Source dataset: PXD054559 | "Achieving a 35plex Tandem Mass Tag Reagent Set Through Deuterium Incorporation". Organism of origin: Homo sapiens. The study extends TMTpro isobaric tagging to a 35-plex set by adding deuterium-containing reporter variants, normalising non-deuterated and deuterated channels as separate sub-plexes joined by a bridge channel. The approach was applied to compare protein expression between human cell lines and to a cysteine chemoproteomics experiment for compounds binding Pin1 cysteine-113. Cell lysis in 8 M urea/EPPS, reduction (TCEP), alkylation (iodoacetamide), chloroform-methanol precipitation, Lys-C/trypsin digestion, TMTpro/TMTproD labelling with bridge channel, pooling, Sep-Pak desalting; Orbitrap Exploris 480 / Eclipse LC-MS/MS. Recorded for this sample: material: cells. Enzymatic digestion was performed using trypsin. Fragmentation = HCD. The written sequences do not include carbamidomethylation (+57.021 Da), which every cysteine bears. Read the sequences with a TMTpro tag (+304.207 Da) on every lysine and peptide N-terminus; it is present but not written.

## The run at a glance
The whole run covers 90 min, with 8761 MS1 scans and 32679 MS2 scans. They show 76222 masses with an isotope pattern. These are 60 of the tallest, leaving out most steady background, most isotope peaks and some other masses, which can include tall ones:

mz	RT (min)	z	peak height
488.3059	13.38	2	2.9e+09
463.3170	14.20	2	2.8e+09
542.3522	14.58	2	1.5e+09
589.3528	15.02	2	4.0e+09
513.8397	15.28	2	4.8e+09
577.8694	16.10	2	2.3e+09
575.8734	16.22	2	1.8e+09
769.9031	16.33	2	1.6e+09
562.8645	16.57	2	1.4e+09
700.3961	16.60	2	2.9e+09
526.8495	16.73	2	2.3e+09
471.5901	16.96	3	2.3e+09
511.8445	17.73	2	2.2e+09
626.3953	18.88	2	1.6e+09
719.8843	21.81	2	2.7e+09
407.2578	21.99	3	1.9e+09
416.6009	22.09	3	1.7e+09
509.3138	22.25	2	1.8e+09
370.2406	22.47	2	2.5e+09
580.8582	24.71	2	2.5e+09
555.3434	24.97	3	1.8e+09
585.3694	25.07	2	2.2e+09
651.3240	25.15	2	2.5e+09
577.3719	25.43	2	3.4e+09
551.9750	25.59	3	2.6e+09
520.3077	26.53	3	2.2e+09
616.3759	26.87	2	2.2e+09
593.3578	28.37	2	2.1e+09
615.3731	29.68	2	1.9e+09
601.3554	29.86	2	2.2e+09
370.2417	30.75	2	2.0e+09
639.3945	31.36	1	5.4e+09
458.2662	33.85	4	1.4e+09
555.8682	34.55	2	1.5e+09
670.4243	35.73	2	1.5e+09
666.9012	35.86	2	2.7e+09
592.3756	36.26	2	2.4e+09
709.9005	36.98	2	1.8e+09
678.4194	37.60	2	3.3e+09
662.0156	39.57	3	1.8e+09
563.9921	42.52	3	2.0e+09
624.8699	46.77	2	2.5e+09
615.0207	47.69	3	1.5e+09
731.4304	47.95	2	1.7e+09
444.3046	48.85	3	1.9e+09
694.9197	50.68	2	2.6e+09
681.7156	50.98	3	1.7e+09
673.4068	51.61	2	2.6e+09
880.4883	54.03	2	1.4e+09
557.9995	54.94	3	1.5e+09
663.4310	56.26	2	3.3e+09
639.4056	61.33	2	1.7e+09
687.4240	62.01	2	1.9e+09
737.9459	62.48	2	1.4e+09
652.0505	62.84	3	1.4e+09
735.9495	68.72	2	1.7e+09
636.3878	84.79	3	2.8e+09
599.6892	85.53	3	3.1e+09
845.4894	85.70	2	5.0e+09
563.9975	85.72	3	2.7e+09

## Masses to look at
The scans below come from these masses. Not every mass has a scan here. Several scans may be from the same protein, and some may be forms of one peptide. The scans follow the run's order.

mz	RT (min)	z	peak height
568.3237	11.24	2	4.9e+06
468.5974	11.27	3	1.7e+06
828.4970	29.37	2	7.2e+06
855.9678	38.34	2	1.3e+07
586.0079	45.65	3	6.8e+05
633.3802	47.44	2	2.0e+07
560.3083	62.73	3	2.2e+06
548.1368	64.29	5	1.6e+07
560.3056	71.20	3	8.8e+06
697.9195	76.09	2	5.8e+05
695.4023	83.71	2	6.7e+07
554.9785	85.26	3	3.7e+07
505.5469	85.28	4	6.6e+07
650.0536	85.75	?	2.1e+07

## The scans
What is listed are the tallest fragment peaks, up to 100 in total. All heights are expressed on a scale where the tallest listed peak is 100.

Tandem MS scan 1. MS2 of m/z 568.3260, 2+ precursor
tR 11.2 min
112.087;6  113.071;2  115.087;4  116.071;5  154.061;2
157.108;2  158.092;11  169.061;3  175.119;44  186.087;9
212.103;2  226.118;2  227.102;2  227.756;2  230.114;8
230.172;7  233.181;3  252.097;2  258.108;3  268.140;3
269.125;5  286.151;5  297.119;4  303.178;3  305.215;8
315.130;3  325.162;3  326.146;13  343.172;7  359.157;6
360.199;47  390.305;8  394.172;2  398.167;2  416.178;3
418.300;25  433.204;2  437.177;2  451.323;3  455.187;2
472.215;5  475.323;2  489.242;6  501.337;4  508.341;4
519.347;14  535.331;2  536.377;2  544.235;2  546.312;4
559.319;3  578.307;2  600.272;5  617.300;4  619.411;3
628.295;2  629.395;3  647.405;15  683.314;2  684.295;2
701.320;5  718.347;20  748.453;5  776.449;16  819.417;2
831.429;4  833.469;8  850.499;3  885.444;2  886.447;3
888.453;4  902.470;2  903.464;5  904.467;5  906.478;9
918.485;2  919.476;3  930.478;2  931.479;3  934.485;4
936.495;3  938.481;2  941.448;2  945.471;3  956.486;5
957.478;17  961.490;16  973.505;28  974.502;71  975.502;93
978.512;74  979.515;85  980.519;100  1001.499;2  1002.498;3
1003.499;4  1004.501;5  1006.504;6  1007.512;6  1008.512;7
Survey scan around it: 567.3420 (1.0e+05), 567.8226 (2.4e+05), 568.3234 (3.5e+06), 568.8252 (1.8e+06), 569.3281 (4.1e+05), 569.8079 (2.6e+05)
Peptide matches:
1) ITQEGQR, probability 0.99
Peak labels:
112.09  immonium R-NH3
157.11  y1-H2O
158.09  y1-NH3
175.12  y1
286.15  y2-NH3
297.12  internal QEG-H2O
303.18  y2
305.22  cleaved tag
315.13  internal QEG
343.17  y3-NH3
359.16  internal TQE
360.20  y3
390.31  a1
416.18  internal TQEG
418.30  b1
472.22  y4-NH3
489.24  y4
501.34  b2-H2O
519.35  b2
559.32  parent-H2O++
600.27  y5-NH3
617.30  y5
619.41  a3
629.40  b3-H2O
647.41  b3
701.32  y6-NH3
718.35  y6
748.45  a4
776.45  b4
833.47  b5

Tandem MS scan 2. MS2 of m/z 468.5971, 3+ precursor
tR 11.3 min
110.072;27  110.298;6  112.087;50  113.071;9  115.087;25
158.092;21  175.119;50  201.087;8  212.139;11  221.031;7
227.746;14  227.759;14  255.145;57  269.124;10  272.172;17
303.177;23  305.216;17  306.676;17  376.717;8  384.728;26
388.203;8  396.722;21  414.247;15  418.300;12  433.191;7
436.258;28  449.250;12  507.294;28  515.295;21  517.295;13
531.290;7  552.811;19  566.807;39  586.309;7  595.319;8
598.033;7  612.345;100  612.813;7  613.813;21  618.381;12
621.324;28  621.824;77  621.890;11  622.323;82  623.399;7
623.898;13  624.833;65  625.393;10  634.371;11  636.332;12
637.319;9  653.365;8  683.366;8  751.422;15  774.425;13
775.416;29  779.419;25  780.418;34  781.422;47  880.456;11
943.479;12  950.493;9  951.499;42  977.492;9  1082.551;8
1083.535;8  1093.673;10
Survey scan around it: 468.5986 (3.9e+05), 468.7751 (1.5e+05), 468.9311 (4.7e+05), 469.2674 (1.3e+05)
Peptide matches:
1) MAERPTAAPR, probability 0.99
Peak labels:
112.09  immonium R-NH3
158.09  y1-NH3
175.12  y1
201.09  internal AE
255.15  y2-NH3
272.17  y2
305.22  cleaved tag
306.68  y6++
384.73  y7++
396.72  b4++
414.25  y4
436.26  b1
449.25  y8++
507.29  b2
515.30  y5
531.29  b7++
566.81  b8++
595.32  y6-NH3
612.35  y6
636.33  b3
751.42  y7-NH3
774.43  b4-H2O
775.42  b4-NH3
880.46  y8-NH3
951.50  y9-NH3

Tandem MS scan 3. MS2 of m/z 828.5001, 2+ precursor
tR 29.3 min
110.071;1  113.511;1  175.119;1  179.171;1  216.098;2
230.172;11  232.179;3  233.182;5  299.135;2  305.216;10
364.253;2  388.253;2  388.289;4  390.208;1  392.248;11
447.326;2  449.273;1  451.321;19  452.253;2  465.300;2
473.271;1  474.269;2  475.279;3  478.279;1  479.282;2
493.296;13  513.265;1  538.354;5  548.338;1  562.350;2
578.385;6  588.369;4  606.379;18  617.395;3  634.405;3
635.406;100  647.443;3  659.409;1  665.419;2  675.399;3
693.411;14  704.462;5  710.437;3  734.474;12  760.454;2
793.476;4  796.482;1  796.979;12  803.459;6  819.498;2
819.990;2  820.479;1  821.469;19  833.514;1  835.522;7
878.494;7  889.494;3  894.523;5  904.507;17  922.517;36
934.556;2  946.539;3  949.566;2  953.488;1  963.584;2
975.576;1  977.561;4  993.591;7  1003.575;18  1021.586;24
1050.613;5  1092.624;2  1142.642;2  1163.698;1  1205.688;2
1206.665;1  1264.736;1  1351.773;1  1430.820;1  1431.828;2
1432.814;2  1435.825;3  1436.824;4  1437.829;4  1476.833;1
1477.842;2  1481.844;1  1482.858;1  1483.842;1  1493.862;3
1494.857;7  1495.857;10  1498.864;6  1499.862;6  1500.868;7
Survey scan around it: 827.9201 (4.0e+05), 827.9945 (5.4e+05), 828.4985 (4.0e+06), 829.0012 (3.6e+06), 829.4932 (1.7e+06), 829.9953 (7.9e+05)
Peptide matches:
1) STLSQTVPSK, probability 0.90
Peak labels:
216.10  internal SQ
305.22  cleaved tag
364.25  a1
392.25  b1
451.32  y1
465.30  a2
493.30  b2
538.35  y2
578.39  a3
588.37  b3-H2O
606.38  b3
617.40  y3-H2O
635.41  y3
665.42  a4
675.40  b4-H2O
693.41  b4
734.47  y4
793.48  a5
803.46  b5-H2O
819.50  parent-H2O++
819.99  parent-NH3++
821.47  b5
835.52  y5
894.52  a6
904.51  b6-H2O
922.52  b6
963.58  y6
993.59  a7
1003.58  b7-H2O
1021.59  b7
1050.61  y7
1163.70  y8
1264.74  y9

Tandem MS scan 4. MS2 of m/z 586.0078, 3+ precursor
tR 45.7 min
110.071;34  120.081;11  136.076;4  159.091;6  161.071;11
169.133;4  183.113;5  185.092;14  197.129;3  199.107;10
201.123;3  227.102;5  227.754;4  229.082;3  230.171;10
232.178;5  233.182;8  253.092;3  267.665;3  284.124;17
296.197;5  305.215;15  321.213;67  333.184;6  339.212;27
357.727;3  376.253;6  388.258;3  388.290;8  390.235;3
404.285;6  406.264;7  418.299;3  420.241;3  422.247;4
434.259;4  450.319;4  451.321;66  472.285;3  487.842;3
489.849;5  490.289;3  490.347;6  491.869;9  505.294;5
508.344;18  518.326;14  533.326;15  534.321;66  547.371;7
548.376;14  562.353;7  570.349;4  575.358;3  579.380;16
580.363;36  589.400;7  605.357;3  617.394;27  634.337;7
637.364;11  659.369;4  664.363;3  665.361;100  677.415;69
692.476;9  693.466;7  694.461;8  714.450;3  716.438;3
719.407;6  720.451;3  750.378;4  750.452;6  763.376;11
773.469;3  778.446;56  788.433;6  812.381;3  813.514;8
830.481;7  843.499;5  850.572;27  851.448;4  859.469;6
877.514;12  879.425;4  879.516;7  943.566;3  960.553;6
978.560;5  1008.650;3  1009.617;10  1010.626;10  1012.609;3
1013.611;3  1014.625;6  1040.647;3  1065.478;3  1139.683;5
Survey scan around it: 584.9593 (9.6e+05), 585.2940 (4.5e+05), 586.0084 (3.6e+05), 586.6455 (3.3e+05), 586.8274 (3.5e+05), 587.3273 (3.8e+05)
Peptide matches:
1) TQMLVTTPEK, probability 0.90
Peak labels:
183.11  internal VT-H2O
199.11  internal TP
201.12  internal VT
227.10  internal PE
305.22  cleaved tag
339.21  y3++
406.26  b1
451.32  y1
534.32  b2
562.35  y2-H2O
580.36  y2
637.36  a3
665.36  b3
677.42  y3
750.45  a4
778.45  b4
877.51  b5
879.52  y5
960.55  b6-H2O
978.56  b6

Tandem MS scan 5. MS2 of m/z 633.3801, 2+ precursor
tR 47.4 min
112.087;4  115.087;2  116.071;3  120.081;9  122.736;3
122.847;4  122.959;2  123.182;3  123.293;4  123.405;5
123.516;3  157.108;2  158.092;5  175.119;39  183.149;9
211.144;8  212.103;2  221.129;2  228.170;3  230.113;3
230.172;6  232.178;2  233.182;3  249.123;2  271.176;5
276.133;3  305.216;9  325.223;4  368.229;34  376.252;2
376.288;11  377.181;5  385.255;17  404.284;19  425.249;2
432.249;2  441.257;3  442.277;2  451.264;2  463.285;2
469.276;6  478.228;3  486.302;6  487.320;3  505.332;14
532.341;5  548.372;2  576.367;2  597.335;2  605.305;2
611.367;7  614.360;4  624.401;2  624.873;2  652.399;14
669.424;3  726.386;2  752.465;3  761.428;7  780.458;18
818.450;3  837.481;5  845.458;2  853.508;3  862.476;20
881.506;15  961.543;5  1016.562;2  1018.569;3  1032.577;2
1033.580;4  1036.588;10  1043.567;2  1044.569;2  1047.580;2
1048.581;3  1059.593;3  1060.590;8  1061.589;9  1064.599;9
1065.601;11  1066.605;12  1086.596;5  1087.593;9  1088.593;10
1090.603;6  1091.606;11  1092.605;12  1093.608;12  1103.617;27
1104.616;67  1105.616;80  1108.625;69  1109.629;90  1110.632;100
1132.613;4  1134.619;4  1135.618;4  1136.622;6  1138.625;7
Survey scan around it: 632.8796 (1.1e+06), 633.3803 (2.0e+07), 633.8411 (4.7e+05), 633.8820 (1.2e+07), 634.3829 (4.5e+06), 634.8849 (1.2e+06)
Peptide matches:
1) VTFQTPLR, probability 0.99
Peak labels:
112.09  immonium R-NH3
120.08  immonium F
157.11  y1-H2O
158.09  y1-NH3
175.12  y1
271.18  y2-NH3
305.22  cleaved tag
368.23  y3-NH3
376.29  a1
377.18  internal TFQ
385.26  y3
404.28  b1
469.28  y4-NH3
478.23  internal TFQT
486.30  y4
487.32  b2-H2O
505.33  b2
597.34  y5-NH3
614.36  y5
624.40  a3
624.87  parent-NH3++
652.40  b3
752.47  a4
761.43  y6
780.46  b4
845.46  y7-NH3
853.51  a5
862.48  y7
881.51  b5

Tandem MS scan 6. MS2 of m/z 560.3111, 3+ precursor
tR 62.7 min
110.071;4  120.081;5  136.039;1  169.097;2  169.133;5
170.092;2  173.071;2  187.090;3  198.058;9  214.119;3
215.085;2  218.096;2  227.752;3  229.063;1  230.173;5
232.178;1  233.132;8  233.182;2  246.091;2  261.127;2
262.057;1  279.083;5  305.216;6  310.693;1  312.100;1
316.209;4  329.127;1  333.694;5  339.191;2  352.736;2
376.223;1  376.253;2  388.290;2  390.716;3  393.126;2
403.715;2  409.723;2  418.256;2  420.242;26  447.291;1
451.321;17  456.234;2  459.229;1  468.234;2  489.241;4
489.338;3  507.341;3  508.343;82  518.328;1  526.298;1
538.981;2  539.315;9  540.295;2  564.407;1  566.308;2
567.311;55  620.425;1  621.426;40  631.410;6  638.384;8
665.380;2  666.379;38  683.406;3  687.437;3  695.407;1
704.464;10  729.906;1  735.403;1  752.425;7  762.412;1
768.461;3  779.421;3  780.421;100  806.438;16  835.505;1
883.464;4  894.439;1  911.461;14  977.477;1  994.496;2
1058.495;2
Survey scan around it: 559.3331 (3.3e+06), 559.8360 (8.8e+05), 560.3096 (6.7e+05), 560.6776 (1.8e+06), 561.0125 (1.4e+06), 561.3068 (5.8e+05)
Peptide matches:
1) DFVNMM(+15.99)LGK, probability 0.99
Peak labels:
120.08  immonium F
214.12  internal VN
218.10  internal NM-CO
233.13  internal M(+15.99)L-CO
246.09  internal NM
261.13  internal M(+15.99)L
279.08  internal MM(+15.99)
305.22  cleaved tag
376.22  y4-NH3++
393.13  internal NMM(+15.99)
420.24  b1
451.32  y1
508.34  y2
538.98  parent-CH4SO+++
539.32  a2
567.31  b2
621.43  y3
638.38  a3
666.38  b3
704.46  y4-CH4SO
752.43  a4
762.41  b4-H2O
768.46  y4
780.42  b4
835.51  y5-CH4SO
883.46  a5
894.44  b5-NH3
911.46  b5
994.50  b6-CH4SO
1058.50  b6

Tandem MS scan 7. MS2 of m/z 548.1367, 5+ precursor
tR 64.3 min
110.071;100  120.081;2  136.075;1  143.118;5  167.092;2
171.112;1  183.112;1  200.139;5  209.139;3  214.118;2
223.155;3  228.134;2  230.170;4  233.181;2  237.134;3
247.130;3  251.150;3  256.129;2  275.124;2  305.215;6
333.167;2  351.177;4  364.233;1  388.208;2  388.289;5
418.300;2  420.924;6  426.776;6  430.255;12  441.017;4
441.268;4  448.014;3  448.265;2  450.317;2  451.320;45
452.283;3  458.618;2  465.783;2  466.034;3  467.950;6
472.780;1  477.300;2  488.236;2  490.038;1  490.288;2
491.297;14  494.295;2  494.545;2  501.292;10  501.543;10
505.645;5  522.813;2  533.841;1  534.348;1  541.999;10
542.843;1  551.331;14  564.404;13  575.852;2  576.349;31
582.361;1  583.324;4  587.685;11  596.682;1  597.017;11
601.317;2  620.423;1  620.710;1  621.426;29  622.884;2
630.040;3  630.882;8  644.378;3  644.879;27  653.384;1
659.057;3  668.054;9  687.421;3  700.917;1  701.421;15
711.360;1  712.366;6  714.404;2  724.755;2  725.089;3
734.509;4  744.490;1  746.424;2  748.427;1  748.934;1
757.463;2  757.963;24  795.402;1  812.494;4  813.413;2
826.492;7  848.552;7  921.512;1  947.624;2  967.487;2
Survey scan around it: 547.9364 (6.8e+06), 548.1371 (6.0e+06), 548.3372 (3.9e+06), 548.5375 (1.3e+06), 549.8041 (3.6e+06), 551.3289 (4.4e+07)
Peptide matches:
1) KDEIGHILHHVNIGLK selected as M+1, probability 0.99
Peak labels:
110.07  immonium H
143.12  internal IG-CO
171.11  internal IG
200.14  internal NI-CO
209.14  internal HV-CO
214.12  internal VN
223.16  internal HI-CO
228.13  internal NI
237.13  internal HV
247.13  internal HH-CO
251.15  internal HI
275.12  internal HH
305.22  cleaved tag
351.18  internal HVN
364.23  internal HIL
388.21  internal LHH
426.78  b2++
430.26  b6+++
451.32  y1
467.95  b7+++
488.24  internal HHVN
491.30  b3++
501.29  internal HILH
505.65  b8+++
542.84  y7++
551.33  b9+++
564.40  y2
576.35  b5++
597.02  b10+++
621.43  y3
630.04  b11+++
644.88  b6++
668.05  b12+++
701.42  b7++
724.76  b14+++
725.09  b14+++ isotope
734.51  y4
757.96  b8++
826.49  b9++
848.55  y5
947.62  y6

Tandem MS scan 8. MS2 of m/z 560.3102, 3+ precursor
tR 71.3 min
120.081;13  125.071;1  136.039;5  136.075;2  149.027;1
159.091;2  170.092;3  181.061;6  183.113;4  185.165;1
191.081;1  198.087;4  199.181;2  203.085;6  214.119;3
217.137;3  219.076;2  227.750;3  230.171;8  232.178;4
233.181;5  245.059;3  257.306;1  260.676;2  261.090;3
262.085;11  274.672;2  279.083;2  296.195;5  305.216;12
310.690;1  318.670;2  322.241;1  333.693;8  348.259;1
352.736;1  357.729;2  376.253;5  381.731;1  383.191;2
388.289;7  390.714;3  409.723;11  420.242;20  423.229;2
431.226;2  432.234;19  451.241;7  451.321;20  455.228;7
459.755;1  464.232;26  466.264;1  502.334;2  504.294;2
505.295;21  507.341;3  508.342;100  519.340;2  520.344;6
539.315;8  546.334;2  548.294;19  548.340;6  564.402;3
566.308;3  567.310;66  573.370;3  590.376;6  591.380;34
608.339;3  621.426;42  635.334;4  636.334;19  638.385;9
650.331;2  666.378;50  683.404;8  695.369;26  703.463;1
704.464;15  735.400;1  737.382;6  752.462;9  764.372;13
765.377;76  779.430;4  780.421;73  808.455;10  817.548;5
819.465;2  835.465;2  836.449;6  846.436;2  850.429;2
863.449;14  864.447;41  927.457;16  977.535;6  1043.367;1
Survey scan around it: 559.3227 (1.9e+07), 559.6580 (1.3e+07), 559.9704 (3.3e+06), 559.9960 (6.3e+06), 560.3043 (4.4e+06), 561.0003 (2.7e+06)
Same precursor as scan 6, but 9 min later. A modification may sit on another residue here, which would move the fragments between the two sites. Recurring here: scan 6's b1, b2, b3, b4, y1, y2 and y3.
Peptide matches:
1) DFVNM(+15.99)MLGK, probability 0.99
Peak labels:
120.08  immonium F
214.12  internal VN
262.09  internal NM(+15.99)
279.08  internal M(+15.99)M
305.22  cleaved tag
420.24  b1
451.32  y1
508.34  y2
539.32  a2
548.29  y7-NH3++
567.31  b2
621.43  y3
638.39  a3
666.38  b3
752.46  y4
780.42  b4
927.46  b5

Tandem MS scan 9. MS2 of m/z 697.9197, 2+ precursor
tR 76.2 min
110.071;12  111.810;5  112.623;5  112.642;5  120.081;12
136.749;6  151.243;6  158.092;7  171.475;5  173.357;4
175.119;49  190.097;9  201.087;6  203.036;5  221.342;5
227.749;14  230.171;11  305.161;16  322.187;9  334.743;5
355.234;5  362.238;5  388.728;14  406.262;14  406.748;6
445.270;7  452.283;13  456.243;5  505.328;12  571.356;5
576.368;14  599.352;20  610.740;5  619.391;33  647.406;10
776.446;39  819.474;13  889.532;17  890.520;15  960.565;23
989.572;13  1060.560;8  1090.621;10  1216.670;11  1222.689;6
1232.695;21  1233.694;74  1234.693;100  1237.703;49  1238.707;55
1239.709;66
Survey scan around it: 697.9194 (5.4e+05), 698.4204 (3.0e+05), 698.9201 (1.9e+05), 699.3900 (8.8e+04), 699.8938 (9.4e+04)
Peptide matches:
1) TVAAELAIFR, probability 0.99
Peak labels:
120.08  immonium F
158.09  y1-NH3
175.12  y1
305.16  y2-NH3
322.19  y2
406.26  b1
505.33  b2
576.37  b3
619.39  y5
647.41  b4
776.45  b5
819.47  y7
889.53  b6
890.52  y8
960.57  b7
989.57  y9

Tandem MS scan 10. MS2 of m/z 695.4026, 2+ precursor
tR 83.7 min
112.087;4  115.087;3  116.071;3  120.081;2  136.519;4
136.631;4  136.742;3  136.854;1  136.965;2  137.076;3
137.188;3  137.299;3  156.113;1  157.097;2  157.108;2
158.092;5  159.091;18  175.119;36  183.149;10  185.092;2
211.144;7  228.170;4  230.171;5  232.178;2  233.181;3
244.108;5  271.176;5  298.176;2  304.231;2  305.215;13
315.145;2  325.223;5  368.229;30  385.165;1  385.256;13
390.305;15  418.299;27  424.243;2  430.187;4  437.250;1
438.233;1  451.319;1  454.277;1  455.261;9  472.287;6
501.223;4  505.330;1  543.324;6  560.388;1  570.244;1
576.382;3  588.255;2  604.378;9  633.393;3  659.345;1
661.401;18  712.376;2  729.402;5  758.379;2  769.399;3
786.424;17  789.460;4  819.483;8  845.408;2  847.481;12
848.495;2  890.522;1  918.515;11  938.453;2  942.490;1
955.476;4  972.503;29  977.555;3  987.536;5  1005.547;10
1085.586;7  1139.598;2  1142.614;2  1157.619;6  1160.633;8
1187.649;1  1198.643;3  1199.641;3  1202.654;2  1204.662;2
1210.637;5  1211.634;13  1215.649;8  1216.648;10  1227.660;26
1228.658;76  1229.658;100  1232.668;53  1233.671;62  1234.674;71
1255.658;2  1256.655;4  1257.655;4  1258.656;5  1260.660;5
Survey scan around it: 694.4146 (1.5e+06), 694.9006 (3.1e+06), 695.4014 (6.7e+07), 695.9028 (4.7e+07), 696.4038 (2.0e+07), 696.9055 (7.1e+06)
Peptide matches:
1) LWGWASPLR, probability 0.99
Peak labels:
112.09  immonium R-NH3
157.11  y1-H2O
158.09  y1-NH3
159.09  immonium W
175.12  y1
271.18  y2-NH3
298.18  internal SPL
305.22  cleaved tag
315.15  internal GWA
368.23  y3-NH3
385.26  y3
390.31  a1
418.30  b1
430.19  internal WGW
454.28  y4-H2O
455.26  y4-NH3
472.29  y4
501.22  internal WGWA
543.32  y5
576.38  a2
604.38  b2
661.40  b3
712.38  y6-NH3
729.40  y6
769.40  y7-NH3
786.42  y7
819.48  a4
847.48  b4
890.52  a5
918.52  b5
955.48  y8-NH3
972.50  y8
977.56  a6
987.54  b6-H2O
1005.55  b6

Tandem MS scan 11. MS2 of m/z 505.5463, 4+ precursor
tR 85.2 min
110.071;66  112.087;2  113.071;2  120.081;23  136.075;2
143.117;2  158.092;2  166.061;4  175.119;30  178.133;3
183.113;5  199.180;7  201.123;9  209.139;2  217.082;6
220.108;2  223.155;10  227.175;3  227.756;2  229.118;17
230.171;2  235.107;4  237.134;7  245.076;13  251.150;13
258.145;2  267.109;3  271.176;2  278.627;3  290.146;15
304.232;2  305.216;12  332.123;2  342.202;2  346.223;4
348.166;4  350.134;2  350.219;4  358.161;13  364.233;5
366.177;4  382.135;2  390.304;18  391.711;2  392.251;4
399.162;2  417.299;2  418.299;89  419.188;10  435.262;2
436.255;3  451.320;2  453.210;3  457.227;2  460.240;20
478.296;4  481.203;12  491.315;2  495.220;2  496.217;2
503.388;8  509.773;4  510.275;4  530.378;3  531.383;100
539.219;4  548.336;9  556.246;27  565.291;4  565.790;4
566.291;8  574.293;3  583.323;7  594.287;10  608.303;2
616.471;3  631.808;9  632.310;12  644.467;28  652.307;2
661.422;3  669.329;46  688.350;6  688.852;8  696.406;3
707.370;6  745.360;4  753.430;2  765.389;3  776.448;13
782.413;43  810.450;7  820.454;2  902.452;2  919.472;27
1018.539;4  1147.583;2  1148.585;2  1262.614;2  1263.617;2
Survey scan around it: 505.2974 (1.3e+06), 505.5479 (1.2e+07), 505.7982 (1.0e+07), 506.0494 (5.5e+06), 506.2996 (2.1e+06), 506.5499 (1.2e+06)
Peptide matches:
1) LLILDEVHLLHEDR, probability 0.99
Peak labels:
110.07  immonium H
112.09  immonium R-NH3
158.09  y1-NH3
175.12  y1
199.18  internal LI-CO
201.12  internal LD-CO
209.14  internal VH-CO
217.08  internal DE-CO
223.16  internal HL-CO
227.18  internal LI
229.12  internal LD
237.13  internal VH
245.08  internal DE
251.15  internal HL
267.11  internal HE
278.63  y4++
290.15  y2
305.22  cleaved tag
342.20  internal ILD
348.17  internal EVH-H2O
350.22  internal VHL
358.16  internal LDE
364.23  internal HLL
366.18  internal EVH
382.14  internal HED
390.30  a1
391.71  y6++
418.30  b1
419.19  y3
457.23  internal LDEV
460.24  y7++
481.20  internal DEVH
495.22  internal LHED
503.39  a2
509.77  y8++
510.28  y8++ isotope
531.38  b2
539.22  y4-NH3
556.25  y4
565.29  y9-H2O++
565.79  y9-H2O++ isotope
574.29  y9++
616.47  a3
631.81  y10++
632.31  y10++ isotope
644.47  b3
652.31  y5-NH3
669.33  y5
688.35  y11++
688.85  y11++ isotope
765.39  y6-NH3
782.41  y6
902.45  y7-NH3
919.47  y7
1018.54  y8
1147.58  y9
1148.59  y9 isotope
1262.61  y10
1263.62  y10 isotope

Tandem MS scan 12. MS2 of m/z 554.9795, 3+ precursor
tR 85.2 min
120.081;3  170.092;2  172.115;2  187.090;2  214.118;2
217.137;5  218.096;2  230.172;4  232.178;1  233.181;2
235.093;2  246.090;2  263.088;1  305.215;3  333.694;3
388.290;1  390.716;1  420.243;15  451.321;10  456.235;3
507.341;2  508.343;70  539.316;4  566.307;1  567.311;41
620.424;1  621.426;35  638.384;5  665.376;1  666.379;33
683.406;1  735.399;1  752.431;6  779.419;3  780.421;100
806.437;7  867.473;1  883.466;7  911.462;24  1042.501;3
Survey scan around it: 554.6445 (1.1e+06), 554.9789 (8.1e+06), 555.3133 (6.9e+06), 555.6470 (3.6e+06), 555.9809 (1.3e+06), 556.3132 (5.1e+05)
Relative to scan 8, this peptide measures about 15.99 Da lighter. Recurring here: scan 8's b1, b2, b3, b4, y1, y2 and y3. Shifted by that mass: scan 8's b5 to 911.46.
Peptide matches:
1) DFVNMMLGK, probability 0.99
Peak labels:
120.08  immonium F
214.12  internal VN
218.10  internal NM-CO
235.09  internal MM-CO
246.09  internal NM
263.09  internal MM
305.22  cleaved tag
420.24  b1
451.32  y1
508.34  y2
539.32  a2
567.31  b2
621.43  y3
638.38  a3
666.38  b3
752.43  a4
780.42  b4
883.47  a5
911.46  b5
1042.50  b6

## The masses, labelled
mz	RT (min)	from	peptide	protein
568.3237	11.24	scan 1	ITQEGQR	TACC3
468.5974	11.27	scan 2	MAERPTAAPR	ANLN
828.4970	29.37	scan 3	STLSQTVPSK	ANLN
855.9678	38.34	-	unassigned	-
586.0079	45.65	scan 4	TQMLVTTPEK	ASCC3
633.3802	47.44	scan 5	VTFQTPLR	TACC3
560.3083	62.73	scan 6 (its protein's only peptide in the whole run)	DFVNMM(+15.99)LGK	AIF1L (rests on one peptide)
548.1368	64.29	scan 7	KDEIGHILHHVNIGLK selected as M+1	ASCC3
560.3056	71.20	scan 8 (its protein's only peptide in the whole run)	DFVNM(+15.99)MLGK	AIF1L (rests on one peptide)
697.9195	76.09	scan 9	TVAAELAIFR	ASCC3
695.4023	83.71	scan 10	LWGWASPLR	ASCC3
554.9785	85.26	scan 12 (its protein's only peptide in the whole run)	DFVNMMLGK	AIF1L (rests on one peptide)
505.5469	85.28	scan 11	LLILDEVHLLHEDR	ASCC3
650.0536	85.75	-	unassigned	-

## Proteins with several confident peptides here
- Scans 1 and 5: 2 peptides of Transforming acidic coiled-coil-containing protein 3 (TACC3, Q9Y6A5). These scans cover residues 55-62 and 757-763 of its 838 residues.
- Scans 2 and 3: 2 peptides of Anillin (ANLN, Q9NQW6). These scans cover residues 23-32 and 336-345 of its 1124 residues.
- Scans 4, 7, 9, 10 and 11: 5 peptides of Activating signal cointegrator 1 complex subunit 3 (ASCC3, Q8N3C0). These scans cover residues 578-587, 607-620, 1120-1128, 1156-1171 and 1356-1365 of its 2202 residues.